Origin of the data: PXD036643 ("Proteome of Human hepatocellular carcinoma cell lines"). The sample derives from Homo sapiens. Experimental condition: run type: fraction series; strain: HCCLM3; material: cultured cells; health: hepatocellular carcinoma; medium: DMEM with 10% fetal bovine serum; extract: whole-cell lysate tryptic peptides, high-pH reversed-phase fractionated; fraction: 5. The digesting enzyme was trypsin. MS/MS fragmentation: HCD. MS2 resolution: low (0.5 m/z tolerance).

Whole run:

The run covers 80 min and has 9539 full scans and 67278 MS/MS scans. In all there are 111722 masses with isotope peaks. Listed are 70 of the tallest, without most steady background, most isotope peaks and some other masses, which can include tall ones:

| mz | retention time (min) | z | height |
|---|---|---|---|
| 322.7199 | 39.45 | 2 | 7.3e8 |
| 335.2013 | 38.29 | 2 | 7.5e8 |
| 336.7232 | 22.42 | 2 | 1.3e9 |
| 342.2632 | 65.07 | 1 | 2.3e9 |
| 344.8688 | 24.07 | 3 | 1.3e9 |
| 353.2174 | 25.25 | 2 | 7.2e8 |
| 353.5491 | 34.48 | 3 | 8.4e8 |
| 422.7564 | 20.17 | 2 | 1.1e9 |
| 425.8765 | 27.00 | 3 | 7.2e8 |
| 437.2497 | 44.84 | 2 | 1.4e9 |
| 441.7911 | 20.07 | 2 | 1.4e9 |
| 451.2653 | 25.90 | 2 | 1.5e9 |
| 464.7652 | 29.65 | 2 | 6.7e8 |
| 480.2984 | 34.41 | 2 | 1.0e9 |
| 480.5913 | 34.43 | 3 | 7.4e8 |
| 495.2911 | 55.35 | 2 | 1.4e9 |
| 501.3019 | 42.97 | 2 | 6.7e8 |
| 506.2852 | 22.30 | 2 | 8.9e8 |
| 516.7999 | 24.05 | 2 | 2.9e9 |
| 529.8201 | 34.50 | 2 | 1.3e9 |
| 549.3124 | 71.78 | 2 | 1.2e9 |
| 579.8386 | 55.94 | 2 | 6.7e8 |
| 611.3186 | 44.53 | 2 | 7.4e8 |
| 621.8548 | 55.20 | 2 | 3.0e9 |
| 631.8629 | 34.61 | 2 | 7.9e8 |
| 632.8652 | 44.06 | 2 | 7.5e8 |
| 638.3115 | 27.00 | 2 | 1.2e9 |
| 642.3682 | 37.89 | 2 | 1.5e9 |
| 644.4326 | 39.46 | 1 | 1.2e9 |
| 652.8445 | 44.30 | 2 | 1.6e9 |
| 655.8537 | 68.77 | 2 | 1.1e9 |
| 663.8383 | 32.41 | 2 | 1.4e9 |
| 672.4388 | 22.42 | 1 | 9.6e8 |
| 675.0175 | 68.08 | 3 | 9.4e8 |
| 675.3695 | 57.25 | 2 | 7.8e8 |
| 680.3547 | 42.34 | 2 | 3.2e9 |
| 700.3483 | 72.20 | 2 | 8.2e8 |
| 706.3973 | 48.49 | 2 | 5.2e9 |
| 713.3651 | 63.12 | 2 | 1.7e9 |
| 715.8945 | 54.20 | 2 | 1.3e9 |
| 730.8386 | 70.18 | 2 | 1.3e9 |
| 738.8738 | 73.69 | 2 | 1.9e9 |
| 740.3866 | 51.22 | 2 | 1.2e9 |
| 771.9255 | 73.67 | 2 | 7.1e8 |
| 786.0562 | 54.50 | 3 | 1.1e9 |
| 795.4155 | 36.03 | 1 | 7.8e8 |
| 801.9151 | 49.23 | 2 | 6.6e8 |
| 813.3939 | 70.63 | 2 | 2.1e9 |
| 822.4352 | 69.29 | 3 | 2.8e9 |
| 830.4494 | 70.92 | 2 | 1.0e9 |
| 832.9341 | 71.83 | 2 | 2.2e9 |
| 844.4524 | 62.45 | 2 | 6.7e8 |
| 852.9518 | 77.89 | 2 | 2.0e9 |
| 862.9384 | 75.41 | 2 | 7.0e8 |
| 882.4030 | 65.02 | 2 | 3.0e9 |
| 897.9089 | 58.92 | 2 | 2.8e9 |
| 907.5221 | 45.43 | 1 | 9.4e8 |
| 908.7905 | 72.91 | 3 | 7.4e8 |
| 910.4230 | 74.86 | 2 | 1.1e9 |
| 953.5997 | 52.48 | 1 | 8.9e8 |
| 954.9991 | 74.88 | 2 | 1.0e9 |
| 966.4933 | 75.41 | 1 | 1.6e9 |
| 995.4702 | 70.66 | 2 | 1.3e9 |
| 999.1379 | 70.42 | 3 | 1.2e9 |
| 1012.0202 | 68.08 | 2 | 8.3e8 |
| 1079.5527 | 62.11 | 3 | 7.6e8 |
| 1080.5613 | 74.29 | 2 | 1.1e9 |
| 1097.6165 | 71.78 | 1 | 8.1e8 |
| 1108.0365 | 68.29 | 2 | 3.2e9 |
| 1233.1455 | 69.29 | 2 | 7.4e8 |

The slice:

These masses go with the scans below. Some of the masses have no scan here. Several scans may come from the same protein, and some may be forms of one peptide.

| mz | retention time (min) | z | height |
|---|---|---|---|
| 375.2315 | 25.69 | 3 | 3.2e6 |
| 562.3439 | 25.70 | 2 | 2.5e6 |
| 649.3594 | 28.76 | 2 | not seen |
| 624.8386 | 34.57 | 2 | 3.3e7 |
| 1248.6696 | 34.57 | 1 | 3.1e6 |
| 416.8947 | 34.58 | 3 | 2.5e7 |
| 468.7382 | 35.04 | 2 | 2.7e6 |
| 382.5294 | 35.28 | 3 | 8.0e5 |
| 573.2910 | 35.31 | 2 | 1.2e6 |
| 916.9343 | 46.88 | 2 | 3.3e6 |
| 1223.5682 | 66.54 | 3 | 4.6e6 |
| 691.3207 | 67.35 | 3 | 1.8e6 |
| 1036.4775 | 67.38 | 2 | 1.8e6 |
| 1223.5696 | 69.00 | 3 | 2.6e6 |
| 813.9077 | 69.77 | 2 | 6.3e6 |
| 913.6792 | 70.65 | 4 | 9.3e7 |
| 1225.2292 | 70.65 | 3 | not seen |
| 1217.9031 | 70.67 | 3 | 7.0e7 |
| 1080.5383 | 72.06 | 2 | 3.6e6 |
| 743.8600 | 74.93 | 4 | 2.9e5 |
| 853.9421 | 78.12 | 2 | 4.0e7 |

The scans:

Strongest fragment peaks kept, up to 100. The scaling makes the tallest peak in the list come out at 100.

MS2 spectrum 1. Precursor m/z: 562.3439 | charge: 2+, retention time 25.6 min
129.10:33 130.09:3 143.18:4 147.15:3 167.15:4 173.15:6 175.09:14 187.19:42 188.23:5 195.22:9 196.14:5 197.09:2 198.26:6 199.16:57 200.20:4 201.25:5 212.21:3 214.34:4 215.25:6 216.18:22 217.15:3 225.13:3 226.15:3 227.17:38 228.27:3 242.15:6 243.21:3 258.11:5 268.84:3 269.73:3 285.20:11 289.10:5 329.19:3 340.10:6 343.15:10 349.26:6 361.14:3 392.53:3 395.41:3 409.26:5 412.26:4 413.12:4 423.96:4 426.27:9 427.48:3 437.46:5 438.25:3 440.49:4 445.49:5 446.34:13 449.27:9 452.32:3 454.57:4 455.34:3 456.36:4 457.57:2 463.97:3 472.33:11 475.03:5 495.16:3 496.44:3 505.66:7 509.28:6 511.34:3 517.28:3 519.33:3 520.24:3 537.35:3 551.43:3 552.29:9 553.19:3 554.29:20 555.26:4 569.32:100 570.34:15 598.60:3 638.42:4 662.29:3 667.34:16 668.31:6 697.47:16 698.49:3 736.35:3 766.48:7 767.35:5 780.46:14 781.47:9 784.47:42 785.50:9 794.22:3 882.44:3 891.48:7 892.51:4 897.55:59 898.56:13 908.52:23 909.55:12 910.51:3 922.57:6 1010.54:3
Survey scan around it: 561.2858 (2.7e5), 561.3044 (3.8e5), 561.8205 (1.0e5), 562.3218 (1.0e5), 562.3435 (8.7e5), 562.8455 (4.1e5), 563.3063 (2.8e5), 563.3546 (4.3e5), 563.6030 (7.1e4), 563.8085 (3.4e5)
Fragment annotation: y1 = 175.09 | a2 = 199.16 | b2 = 227.17 | y5²⁺ = 285.20 | b4-H2O = 409.26 | y8²⁺ = 449.27 | y4 = 472.33 | b5-H2O = 537.35 | y5-NH3 = 552.29 | y5-NH3 M+1 = 553.19 | y5 = 569.32 | y5 M+1 = 570.34 | y6 = 697.47 | y6 M+1 = 698.49 | y7-H2O = 766.48 | y7 = 784.47 | y7 M+1 = 785.50 | y8 = 897.55 | y8 M+1 = 898.56 | y9 = 1010.54
First choice: IILSKPPAER (high)
Protein: Nonsense-mediated mRNA decay factor SMG9 (SMG9, Q9H0W8)

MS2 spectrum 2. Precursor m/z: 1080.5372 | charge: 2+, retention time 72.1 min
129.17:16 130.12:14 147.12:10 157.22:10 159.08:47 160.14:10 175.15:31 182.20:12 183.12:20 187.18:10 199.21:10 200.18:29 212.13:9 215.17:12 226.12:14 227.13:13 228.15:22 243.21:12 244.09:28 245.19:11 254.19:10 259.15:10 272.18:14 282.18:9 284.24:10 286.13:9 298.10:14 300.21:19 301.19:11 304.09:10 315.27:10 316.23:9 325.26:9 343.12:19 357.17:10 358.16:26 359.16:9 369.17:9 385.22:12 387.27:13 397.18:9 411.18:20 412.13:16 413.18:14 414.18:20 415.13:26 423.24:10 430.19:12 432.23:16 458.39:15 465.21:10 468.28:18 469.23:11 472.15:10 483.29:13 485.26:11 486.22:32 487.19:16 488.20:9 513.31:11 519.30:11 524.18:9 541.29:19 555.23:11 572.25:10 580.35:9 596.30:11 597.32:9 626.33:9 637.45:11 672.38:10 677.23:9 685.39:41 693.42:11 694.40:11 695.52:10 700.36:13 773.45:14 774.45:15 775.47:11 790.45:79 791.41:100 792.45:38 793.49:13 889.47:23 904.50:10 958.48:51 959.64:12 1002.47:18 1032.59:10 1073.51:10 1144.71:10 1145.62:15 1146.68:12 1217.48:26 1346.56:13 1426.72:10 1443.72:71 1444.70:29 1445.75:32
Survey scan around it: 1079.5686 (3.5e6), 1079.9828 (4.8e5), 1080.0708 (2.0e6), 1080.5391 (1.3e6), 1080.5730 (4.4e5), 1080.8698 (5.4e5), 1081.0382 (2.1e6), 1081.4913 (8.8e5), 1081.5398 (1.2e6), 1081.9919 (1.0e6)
Fragment annotation: imm. W = 159.08 | y1 = 175.15 | a2 = 200.18 | b2 = 228.15 | b3-H2O = 357.17 | b3-NH3 = 358.16 | y3 = 387.27 | b4-H2O = 414.18 | b4-NH3 = 415.13 | b4 = 432.23 | y4 = 458.39 | b5-H2O = 513.31 | y5 = 572.25 | y6 = 685.39 | b6-NH3 = 700.36 | y9 = 958.48 | y9 M+1 = 959.64 | y10 = 1073.51 | y12 = 1217.48 | y13 = 1346.56 | y14 = 1443.72 | y14 M+1 = 1444.70
First choice: QVFGVWPEGSDGTDINALVR (high)
Protein: Echinoderm microtubule-associated protein-like 4 (EML4, Q9HC35)

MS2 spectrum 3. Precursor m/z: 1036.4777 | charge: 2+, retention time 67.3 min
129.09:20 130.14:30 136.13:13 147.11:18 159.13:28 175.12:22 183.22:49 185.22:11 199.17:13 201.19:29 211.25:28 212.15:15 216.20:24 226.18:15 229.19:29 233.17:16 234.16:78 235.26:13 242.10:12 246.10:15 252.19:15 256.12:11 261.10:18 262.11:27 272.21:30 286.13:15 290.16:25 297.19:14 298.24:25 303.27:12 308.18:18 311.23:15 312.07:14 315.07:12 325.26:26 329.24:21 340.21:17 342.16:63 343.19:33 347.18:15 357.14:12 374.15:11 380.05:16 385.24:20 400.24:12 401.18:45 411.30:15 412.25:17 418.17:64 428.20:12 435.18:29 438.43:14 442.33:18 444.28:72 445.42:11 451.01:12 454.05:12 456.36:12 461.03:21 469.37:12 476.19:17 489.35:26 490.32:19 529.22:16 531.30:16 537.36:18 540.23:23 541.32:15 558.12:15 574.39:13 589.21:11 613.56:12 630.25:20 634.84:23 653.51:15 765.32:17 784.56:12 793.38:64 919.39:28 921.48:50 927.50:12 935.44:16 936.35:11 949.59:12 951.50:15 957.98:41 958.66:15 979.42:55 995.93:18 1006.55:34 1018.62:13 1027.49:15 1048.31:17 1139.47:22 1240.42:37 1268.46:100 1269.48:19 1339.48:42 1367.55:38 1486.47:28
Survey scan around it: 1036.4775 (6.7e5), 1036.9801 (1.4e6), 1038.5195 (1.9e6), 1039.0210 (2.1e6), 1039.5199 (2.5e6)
Fragment annotation: a1 or y1-H2O = 129.09 | imm. Y = 136.13 | y1 = 147.11 | imm. W = 159.13 | y2 = 234.16 | b2 = 286.13 | y3-H2O = 329.24 | y3 = 347.18 | b3 = 401.18 | y4 = 444.28 | y4 M+1 = 445.42 | b5 = 529.22 | b6 = 630.25 | a7 = 765.32 | b7 = 793.38 | y16²⁺ = 958.66 | b8 = 979.42 | precursor-H2O²⁺ = 1027.49 | b9 = 1139.47 | b10 = 1268.46 | b10 M+1 = 1269.48 | b11 = 1367.55
First choice: REDAGTYWC[Carbamidomethyl]EVFNPISK (high)
Protein: Cell adhesion molecule CEACAM1 (CEACAM1, P13688)

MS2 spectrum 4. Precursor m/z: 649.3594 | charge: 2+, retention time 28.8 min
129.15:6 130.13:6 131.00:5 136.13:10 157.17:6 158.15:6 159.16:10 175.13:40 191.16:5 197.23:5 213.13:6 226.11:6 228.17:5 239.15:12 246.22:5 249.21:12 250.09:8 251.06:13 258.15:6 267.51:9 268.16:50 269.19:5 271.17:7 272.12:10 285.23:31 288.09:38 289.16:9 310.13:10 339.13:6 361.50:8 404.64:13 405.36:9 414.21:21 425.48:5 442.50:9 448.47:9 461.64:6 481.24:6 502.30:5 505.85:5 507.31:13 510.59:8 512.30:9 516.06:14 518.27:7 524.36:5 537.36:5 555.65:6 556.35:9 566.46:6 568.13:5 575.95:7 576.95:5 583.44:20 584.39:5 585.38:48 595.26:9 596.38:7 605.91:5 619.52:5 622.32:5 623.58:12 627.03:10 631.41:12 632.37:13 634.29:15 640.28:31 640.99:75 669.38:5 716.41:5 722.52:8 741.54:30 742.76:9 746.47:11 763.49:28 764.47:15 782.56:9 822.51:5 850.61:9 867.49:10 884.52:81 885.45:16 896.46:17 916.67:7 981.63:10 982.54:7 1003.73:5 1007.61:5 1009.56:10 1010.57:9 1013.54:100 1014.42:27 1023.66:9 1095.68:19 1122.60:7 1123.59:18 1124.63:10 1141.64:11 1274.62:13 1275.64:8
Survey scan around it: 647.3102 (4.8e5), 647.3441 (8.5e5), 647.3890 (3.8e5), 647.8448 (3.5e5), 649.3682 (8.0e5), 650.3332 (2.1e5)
Fragment annotation: y1-H2O = 157.17 | y1-NH3 = 158.15 | y1 = 175.13 | b2-NH3 = 268.16 | y2-NH3 = 271.17 | b2 = 285.23 | y2 = 288.09 | y9²⁺ = 507.31 | a5 = 524.36 | y10²⁺ = 585.38 | b6-NH3 = 634.29 | precursor-H2O²⁺ = 640.28 | b7 = 722.52 | y6 = 746.47 | a8 = 822.51 | b8 = 850.61 | y9 = 1013.54 | y9 M+1 = 1014.42 | b10 = 1123.59 | b10 M+1 = 1124.63
First choice: QRPGLVAQC[Carbamidomethyl]LR (high)
Protein: E3 ubiquitin-protein ligase HECTD3 (HECTD3, Q5T447)

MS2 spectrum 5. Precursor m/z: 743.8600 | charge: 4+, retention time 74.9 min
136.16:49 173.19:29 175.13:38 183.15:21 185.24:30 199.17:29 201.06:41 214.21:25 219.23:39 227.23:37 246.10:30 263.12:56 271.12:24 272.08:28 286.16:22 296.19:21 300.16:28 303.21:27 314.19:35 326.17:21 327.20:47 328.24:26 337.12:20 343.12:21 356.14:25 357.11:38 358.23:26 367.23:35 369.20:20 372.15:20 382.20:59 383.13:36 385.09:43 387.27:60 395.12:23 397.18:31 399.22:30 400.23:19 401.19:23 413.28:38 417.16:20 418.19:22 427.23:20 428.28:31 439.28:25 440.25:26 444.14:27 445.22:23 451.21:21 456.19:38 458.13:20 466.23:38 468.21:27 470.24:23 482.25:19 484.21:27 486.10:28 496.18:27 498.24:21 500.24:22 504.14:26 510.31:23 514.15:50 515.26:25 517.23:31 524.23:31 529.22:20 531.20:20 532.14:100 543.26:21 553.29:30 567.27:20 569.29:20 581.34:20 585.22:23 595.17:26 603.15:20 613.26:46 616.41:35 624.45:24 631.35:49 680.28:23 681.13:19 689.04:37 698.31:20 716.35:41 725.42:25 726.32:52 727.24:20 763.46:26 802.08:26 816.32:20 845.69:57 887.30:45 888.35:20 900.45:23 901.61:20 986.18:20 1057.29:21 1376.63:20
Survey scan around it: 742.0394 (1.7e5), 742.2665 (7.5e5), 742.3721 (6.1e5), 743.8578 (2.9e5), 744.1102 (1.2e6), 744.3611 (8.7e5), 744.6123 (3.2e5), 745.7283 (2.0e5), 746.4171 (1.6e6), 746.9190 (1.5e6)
Fragment annotation: y2-NH3 = 286.16 | y2 = 303.21 | y6²⁺ = 382.20 | b4-NH3 = 395.12 | y3-NH3 = 401.19 | y3 = 418.19 | y4-NH3 = 500.24 | y4 = 517.23 | y5 = 616.41 | y11²⁺ = 689.04 | y6 = 763.46 | y13²⁺ = 802.08 | b7 = 816.32 | y14²⁺ = 845.69 | b8 = 887.30 | b8 M+1 = 888.35 | y7 = 900.45 | b10 = 1057.29 | y11 = 1376.63
First choice: QGPEEC[Carbamidomethyl]DAVALLSLINSC[Carbamidomethyl]DHFVVDRK (high)
Protein: Uncharacterized protein CXorf38 (CXorf38, Q8TB03)

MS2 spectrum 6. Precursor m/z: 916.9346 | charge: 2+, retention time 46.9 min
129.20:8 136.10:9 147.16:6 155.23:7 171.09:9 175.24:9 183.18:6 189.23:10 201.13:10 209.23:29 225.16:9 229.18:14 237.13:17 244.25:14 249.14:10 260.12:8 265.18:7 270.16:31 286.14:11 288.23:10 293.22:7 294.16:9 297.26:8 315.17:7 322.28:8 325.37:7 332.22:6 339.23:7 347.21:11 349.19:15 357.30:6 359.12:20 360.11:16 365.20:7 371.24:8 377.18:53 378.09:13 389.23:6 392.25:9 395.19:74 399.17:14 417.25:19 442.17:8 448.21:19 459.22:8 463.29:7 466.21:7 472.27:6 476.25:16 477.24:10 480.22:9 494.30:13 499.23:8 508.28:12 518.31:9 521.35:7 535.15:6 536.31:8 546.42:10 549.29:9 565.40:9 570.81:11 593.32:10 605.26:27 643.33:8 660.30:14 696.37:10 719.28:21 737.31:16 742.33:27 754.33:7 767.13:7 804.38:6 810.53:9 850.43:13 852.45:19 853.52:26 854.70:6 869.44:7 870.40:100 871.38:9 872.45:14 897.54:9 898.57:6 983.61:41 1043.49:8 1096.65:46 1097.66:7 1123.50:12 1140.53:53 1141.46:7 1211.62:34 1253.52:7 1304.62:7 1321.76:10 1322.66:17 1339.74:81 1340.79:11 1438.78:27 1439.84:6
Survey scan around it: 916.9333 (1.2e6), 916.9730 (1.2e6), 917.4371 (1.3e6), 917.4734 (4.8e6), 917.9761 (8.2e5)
Fragment annotation: y1-H2O = 129.20 | imm. Y = 136.10 | y1 = 147.16 | b2-H2O = 171.09 | b2 = 189.23 | y2 = 244.25 | a3 = 260.12 | b3-H2O = 270.16 | b3 = 288.23 | a4 = 389.23 | b4-H2O = 399.17 | b4 = 417.25 | y4 = 518.31 | y10²⁺ = 570.81 | y5 = 605.26 | y6 = 742.33 | y9 = 1043.49 | y10-NH3 = 1123.50 | y10 = 1140.53 | y10 M+1 = 1141.46 | y11 = 1253.52
First choice: STVEYLPGMLHSNC[Carbamidomethyl]PK (fairly high)
Protein: Nonsense-mediated mRNA decay factor SMG8 (SMG8, Q8ND04)

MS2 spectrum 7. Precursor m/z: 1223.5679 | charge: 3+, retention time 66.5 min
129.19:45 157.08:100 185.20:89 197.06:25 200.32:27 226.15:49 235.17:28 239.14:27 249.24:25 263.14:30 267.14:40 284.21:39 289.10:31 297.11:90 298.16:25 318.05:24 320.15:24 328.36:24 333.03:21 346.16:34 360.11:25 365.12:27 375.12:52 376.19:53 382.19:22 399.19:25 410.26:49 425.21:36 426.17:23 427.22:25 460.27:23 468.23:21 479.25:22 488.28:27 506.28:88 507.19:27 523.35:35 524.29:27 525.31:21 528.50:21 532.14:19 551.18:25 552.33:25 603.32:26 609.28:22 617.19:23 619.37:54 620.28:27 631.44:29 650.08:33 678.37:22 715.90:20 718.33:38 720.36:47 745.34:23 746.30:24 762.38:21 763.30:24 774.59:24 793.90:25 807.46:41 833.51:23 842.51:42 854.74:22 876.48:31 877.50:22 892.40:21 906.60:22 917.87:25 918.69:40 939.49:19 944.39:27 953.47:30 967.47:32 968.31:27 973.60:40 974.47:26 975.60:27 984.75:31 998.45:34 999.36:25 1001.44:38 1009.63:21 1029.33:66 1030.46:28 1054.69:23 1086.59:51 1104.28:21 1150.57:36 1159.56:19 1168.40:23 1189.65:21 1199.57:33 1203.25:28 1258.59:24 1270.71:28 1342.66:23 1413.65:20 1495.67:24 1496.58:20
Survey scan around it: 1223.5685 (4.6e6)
Fragment annotation: y1-H2O = 129.19 | a2 = 157.08 | b2 = 185.20 | b3 = 284.21 | y3 = 346.16 | b4 = 399.19 | y4-H2O = 488.28 | y4 = 506.28 | y4 M+1 = 507.19 | y5 = 619.37 | y5 M+1 = 620.28 | y6 = 718.33 | b7-H2O = 745.34 | b7 = 763.30 | y7 = 833.51 | b8 = 892.40 | b16²⁺ = 918.69 | b17²⁺ = 998.45 | b9 = 1029.33 | b9 M+1 = 1030.46 | y10 = 1150.57 | y31³⁺ = 1199.57 | b21²⁺ = 1203.25 | b12 = 1342.66 | a13 = 1413.65
First choice: AIVDC[Carbamidomethyl]GFEHPSEVQHEC[Carbamidomethyl]IPQAILGM[Oxidation]DVLC[Carbamidomethyl]QAK selected as M+1 (fairly high)
Protein: ATP-dependent RNA helicase DDX39A (DDX39A, O00148) (or a close relative)

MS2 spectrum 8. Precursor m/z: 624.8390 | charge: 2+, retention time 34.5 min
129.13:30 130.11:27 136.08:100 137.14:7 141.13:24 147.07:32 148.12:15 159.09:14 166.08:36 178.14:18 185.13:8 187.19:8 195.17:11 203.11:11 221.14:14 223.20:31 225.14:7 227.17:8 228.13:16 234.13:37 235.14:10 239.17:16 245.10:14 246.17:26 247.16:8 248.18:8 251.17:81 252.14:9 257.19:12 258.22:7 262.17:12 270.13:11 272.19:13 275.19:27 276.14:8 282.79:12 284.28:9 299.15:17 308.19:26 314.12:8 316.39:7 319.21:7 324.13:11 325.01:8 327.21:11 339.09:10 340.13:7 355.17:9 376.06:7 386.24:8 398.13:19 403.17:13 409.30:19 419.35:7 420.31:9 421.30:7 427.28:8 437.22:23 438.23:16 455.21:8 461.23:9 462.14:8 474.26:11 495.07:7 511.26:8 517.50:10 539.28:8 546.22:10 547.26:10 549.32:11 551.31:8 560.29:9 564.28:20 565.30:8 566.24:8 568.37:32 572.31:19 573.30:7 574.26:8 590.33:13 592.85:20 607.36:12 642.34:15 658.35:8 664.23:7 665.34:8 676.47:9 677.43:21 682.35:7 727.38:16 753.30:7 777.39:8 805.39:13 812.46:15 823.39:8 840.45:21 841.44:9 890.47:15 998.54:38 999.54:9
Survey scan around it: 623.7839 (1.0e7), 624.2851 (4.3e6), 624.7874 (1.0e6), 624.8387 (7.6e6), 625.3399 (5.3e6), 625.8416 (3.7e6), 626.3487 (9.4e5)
Fragment annotation: y1-H2O = 129.13 | imm. Y = 136.08 | y1 = 147.07 | a2 = 223.20 | y2 = 246.17 | b2 = 251.17 | b3 = 308.19 | b4-H2O = 403.17 | y3 = 409.30 | b4 = 421.30 | b5 = 549.32 | y9²⁺ = 568.37 | y4 = 572.31 | y4 M+1 = 573.30 | b6 = 677.43 | y5-H2O = 682.35 | b7-NH3 = 823.39 | b7 = 840.45 | b7 M+1 = 841.44 | y8 = 998.54 | y8 M+1 = 999.54
First choice: LHGLQQYYVK (high)
Protein: ATP-dependent RNA helicase DDX39A (DDX39A, O00148) (or a close relative)

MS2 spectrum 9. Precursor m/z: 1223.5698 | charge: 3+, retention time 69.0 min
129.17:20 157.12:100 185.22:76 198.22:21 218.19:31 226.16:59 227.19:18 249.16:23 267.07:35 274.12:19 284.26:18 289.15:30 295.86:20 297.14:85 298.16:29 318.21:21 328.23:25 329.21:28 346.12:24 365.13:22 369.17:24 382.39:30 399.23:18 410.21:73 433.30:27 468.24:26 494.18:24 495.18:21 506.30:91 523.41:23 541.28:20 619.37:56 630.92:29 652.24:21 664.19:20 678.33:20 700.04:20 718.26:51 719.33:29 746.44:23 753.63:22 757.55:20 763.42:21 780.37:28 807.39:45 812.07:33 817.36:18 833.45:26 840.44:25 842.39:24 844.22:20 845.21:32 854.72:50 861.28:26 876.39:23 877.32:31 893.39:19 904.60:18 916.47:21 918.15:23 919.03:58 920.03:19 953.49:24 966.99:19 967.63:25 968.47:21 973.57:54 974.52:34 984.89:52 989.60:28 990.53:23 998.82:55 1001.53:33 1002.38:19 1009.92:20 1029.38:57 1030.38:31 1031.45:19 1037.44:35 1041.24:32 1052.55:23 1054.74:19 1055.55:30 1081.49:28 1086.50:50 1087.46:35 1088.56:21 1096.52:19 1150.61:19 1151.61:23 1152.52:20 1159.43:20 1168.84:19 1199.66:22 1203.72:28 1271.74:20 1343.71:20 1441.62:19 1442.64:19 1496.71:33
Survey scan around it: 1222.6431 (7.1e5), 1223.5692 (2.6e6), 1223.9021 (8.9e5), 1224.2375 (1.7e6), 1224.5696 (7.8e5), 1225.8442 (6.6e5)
Fragment annotation: y1-H2O = 129.17 | a2 = 157.12 | b2 = 185.22 | y2 = 218.19 | b3 = 284.26 | y3-H2O = 328.23 | y3-NH3 = 329.21 | y3 = 346.12 | b4 = 399.23 | y4 = 506.30 | b5-H2O = 541.28 | y5 = 619.37 | y6 = 718.26 | y6 M+1 = 719.33 | b7 = 763.42 | y14²⁺ = 780.37 | y7 = 833.45 | b17-H2O²⁺ = 989.60 | b17²⁺ = 998.82 | b9 = 1029.38 | b9 M+1 = 1030.38 | y9 = 1037.44 | y10 = 1150.61 | y31³⁺ = 1199.66 | y22²⁺ = 1271.74 | b13 = 1441.62 | b13 M+1 = 1442.64
First choice: AIVDC[Carbamidomethyl]GFEHPSEVQHEC[Carbamidomethyl]IPQAILGM[Oxidation]DVLC[Carbamidomethyl]QAK selected as M+1 (medium)
Protein: ATP-dependent RNA helicase DDX39A (DDX39A, O00148) (or a close relative), if the peptide is right

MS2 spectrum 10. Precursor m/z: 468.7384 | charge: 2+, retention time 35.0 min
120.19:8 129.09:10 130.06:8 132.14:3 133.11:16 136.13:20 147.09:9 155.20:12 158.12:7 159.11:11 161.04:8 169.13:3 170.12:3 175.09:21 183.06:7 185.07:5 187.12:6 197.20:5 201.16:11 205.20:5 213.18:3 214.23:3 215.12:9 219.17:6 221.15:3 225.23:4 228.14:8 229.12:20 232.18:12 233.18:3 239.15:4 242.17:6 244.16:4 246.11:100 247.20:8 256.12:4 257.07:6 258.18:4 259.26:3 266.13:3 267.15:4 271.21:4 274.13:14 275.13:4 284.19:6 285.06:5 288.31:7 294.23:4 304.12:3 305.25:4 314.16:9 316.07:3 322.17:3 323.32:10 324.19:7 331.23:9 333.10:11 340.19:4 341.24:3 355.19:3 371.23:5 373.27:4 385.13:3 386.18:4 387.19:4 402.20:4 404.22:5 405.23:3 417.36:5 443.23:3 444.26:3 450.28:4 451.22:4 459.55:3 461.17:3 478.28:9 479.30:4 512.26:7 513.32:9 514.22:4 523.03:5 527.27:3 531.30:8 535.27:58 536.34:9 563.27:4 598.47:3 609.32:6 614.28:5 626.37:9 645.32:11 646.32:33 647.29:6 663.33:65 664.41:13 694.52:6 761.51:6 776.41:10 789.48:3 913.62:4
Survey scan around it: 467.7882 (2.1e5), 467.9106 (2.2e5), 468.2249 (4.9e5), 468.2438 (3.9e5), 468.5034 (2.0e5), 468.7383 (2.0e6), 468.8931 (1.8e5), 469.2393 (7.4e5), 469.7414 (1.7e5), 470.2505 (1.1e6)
Fragment annotation: a1 = 133.11 | y1-NH3 = 158.12 | y1 = 175.09 | y2-NH3 = 215.12 | y2 = 232.18 | a2 = 246.11 | b2-H2O = 256.12 | b2 = 274.13 | y3-NH3 = 314.16 | y3 = 331.23 | b3-NH3 = 385.13 | b3 = 402.20 | y4 = 478.28 | y5 = 535.27 | y5 M+1 = 536.34 | y6-H2O = 645.32 | y6-NH3 = 646.32 | y6-NH3 M+1 = 647.29 | y6 = 663.33 | y6 M+1 = 664.41 | y7 = 776.41
First choice: C[Carbamidomethyl]LQGFVGR (high)
Protein: Uncharacterized protein CXorf38 (CXorf38, Q8TB03)

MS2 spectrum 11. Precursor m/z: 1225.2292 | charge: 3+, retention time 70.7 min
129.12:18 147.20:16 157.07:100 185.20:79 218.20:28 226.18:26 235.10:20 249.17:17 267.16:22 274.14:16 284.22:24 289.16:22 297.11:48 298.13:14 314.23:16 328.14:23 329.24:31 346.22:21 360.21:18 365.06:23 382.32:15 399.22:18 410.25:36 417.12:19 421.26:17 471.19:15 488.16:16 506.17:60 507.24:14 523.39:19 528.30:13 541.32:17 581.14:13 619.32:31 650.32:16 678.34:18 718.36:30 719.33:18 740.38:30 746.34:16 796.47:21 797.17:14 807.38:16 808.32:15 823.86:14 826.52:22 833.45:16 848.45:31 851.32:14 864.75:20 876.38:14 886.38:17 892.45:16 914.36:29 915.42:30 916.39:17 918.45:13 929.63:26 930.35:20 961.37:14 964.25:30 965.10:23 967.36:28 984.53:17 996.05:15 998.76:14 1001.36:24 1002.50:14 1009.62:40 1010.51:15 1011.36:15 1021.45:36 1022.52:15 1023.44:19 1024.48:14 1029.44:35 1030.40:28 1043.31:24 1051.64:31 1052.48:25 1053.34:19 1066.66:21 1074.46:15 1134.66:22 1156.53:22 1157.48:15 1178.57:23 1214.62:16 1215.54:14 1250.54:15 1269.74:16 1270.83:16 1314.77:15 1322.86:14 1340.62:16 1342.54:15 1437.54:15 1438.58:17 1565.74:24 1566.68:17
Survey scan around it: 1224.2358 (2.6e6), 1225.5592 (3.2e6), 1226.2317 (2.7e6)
Fragment annotation: none made
First choice: unassigned

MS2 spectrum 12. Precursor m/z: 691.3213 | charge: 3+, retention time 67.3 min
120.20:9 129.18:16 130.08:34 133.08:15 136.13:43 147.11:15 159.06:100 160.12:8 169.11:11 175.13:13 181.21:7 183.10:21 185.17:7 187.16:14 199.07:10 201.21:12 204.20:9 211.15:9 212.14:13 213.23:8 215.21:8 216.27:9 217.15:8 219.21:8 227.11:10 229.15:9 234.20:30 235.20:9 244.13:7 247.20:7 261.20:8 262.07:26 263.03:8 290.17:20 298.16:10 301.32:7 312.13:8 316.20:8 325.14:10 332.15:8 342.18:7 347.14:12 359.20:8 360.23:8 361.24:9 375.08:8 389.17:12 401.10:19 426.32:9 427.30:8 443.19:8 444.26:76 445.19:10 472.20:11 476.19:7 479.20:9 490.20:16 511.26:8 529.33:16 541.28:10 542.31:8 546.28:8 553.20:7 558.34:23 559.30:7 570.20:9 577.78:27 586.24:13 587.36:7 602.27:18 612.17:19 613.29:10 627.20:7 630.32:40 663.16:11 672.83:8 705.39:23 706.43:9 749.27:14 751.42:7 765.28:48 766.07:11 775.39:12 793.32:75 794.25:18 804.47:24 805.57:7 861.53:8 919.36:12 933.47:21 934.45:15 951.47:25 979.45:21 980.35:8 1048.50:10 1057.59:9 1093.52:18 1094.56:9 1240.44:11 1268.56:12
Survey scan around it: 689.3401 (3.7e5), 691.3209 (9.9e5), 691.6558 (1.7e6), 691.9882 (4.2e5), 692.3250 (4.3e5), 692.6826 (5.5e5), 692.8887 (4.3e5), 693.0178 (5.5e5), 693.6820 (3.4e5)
The same neutral mass as scan 3, at another charge and at about the same time. Shared peaks include scan 3's b6, b7, b8, b10, y1, y2, y3 and y4.
Fragment annotation: imm. F = 120.20 | a1 or y1-H2O = 129.18 | y1-NH3 = 130.08 | imm. Y = 136.13 | y1 = 147.11 | imm. W = 159.06 | b3²⁺ = 201.21 | y2 = 234.20 | y3 = 347.14 | b3 = 401.10 | y4-H2O = 426.32 | y4 = 444.26 | y4 M+1 = 445.19 | b4 = 472.20 | b8²⁺ = 490.20 | b5-H2O = 511.26 | b5 = 529.33 | y5-NH3 = 541.28 | y5 = 558.34 | y5 M+1 = 559.30 | b9²⁺ = 570.20 | a6 = 602.27 | b6 = 630.32 | y6 = 705.39 | y6 M+1 = 706.43 | b7 = 793.32 | b7 M+1 = 794.25 | y7 = 804.47 | y7 M+1 = 805.57 | y8 = 933.47 | y8 M+1 = 934.45 | b8 = 979.45 | b8 M+1 = 980.35 | y9 = 1093.52 | y9 M+1 = 1094.56 | b10 = 1268.56
First choice: REDAGTYWC[Carbamidomethyl]EVFNPISK (high)
Protein: Cell adhesion molecule CEACAM1 (CEACAM1, P13688)

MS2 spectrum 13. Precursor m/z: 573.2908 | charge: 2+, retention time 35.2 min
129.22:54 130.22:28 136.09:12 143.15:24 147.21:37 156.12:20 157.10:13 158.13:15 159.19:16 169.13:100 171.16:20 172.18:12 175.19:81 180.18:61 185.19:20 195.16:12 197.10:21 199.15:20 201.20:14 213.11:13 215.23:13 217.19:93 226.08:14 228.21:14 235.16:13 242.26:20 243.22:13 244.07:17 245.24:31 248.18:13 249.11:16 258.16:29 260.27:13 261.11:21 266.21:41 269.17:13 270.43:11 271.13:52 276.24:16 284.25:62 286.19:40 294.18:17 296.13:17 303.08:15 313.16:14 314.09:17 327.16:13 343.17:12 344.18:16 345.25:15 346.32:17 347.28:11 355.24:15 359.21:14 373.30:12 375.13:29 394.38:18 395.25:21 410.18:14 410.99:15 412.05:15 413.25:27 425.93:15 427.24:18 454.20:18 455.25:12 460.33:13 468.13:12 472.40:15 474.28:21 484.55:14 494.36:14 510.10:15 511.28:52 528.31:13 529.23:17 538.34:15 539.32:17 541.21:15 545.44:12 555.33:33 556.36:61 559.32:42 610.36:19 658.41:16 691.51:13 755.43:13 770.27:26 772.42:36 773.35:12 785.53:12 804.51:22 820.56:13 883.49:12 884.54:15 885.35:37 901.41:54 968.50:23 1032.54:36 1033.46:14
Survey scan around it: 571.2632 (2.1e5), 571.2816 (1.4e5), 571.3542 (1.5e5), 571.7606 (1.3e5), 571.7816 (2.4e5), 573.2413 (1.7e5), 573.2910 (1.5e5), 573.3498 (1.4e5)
Fragment annotation: y1-H2O = 129.22 | y1 = 147.21 | a2 = 217.19 | b2 = 245.24 | y2-H2O = 266.21 | y2 = 284.25 | a3 = 346.32 | y3-NH3 = 395.25 | y4 = 559.32 | y5 = 658.41 | y6-NH3 = 755.43 | y6 = 772.42 | y6 M+1 = 773.35 | y7-H2O = 883.49 | y7 = 901.41 | y8 = 1032.54 | y8 M+1 = 1033.46
First choice: IMENVFQHK (high)
Protein: Terminal uridylyltransferase 7 (TUT7, Q5VYS8)

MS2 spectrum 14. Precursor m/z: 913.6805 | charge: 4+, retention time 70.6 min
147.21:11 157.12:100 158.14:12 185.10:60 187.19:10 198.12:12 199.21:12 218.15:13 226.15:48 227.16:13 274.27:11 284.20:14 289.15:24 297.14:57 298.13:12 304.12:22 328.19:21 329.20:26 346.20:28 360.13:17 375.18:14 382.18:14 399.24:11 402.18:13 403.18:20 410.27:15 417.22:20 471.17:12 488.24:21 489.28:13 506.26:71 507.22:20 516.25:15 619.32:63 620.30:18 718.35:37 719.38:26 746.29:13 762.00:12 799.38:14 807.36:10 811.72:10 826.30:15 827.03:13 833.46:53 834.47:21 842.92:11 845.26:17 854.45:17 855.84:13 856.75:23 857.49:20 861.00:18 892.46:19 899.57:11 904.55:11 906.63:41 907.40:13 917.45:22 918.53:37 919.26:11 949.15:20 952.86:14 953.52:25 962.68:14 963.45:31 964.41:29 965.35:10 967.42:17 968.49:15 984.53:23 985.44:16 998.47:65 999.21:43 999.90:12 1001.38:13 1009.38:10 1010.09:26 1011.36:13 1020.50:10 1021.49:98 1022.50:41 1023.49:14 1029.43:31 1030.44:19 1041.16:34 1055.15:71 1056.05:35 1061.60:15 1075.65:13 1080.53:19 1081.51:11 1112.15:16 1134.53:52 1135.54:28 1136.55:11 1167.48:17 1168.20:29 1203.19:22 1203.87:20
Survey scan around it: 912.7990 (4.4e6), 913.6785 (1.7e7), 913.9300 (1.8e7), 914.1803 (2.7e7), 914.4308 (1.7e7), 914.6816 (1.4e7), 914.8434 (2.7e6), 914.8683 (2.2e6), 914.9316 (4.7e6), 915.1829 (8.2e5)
Fragment annotation: y1 = 147.21 | a2 = 157.12 | b2 = 185.10 | y2 = 218.15 | b3 = 284.20 | y3-H2O = 328.19 | y3-NH3 = 329.20 | y3 = 346.20 | b4 = 399.24 | y4-H2O = 488.24 | y4 = 506.26 | y4 M+1 = 507.22 | y5 = 619.32 | y5 M+1 = 620.30 | y6 = 718.35 | y7 = 833.46 | y7 M+1 = 834.47 | b8 = 892.46 | b16²⁺ = 918.53 | y8 = 964.41 | y8 M+1 = 965.35 | b17²⁺ = 998.47 | y9 = 1021.49 | y9 M+1 = 1022.50 | b9 = 1029.43 | b9 M+1 = 1030.44 | b18²⁺ = 1055.15 | y10 = 1134.53 | y10 M+1 = 1135.54 | b20²⁺ = 1167.48 | b21²⁺ = 1203.19
First choice: AIVDC[Carbamidomethyl]GFEHPSEVQHEC[Carbamidomethyl]IPQAILGMDVLC[Carbamidomethyl]QAK (high)
Protein: ATP-dependent RNA helicase DDX39A (DDX39A, O00148) (or a close relative)

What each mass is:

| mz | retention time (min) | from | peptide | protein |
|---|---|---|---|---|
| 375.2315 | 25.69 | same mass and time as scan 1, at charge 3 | IILSKPPAER | SMG9 |
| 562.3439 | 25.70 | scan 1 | IILSKPPAER | SMG9 |
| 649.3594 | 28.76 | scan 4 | QRPGLVAQC[Carbamidomethyl]LR | HECTD3 |
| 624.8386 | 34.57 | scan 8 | LHGLQQYYVK | DDX39A (or a close relative) |
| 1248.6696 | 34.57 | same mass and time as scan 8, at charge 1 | LHGLQQYYVK | DDX39A (or a close relative) |
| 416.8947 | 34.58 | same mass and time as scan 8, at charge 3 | LHGLQQYYVK | DDX39A (or a close relative) |
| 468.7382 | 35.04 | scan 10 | C[Carbamidomethyl]LQGFVGR | CXorf38 |
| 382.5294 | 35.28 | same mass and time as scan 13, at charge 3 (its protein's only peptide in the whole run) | IMENVFQHK | TUT7 (rests on one peptide) |
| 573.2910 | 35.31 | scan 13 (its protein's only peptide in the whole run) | IMENVFQHK | TUT7 (rests on one peptide) |
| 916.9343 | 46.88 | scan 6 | STVEYLPGMLHSNC[Carbamidomethyl]PK | SMG8 |
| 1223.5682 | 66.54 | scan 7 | AIVDC[Carbamidomethyl]GFEHPSEVQHEC[Carbamidomethyl]IPQAILGM[Oxidation]DVLC[Carbamidomethyl]QAK selected as M+1 | DDX39A (or a close relative) |
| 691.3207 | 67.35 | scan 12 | REDAGTYWC[Carbamidomethyl]EVFNPISK | CEACAM1 |
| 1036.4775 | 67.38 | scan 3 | REDAGTYWC[Carbamidomethyl]EVFNPISK | CEACAM1 |
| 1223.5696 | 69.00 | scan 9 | AIVDC[Carbamidomethyl]GFEHPSEVQHEC[Carbamidomethyl]IPQAILGM[Oxidation]DVLC[Carbamidomethyl]QAK selected as M+1 (uncertain) | DDX39A (or a close relative), if the peptide is right |
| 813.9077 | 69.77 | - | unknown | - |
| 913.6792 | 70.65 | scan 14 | AIVDC[Carbamidomethyl]GFEHPSEVQHEC[Carbamidomethyl]IPQAILGMDVLC[Carbamidomethyl]QAK | DDX39A (or a close relative) |
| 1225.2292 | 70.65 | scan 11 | unknown | - |
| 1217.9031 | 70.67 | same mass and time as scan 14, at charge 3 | AIVDC[Carbamidomethyl]GFEHPSEVQHEC[Carbamidomethyl]IPQAILGMDVLC[Carbamidomethyl]QAK | DDX39A (or a close relative) |
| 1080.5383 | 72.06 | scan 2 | QVFGVWPEGSDGTDINALVR | EML4 |
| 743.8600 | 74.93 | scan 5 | QGPEEC[Carbamidomethyl]DAVALLSLINSC[Carbamidomethyl]DHFVVDRK | CXorf38 |
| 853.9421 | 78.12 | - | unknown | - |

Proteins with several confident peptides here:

- Scans 5 and 10: 2 peptides of Uncharacterized protein CXorf38 (CXorf38, Q8TB03). These scans cover residues 31-38 and 128-153 of its 319 residues.
- Scans 7, 8 and 14: 2 peptides of ATP-dependent RNA helicase DDX39A (DDX39A, O00148). These scans cover residues 58-89 and 258-267 of its 427 residues. Each could also come from a close relative. Scan 9 may belong here too.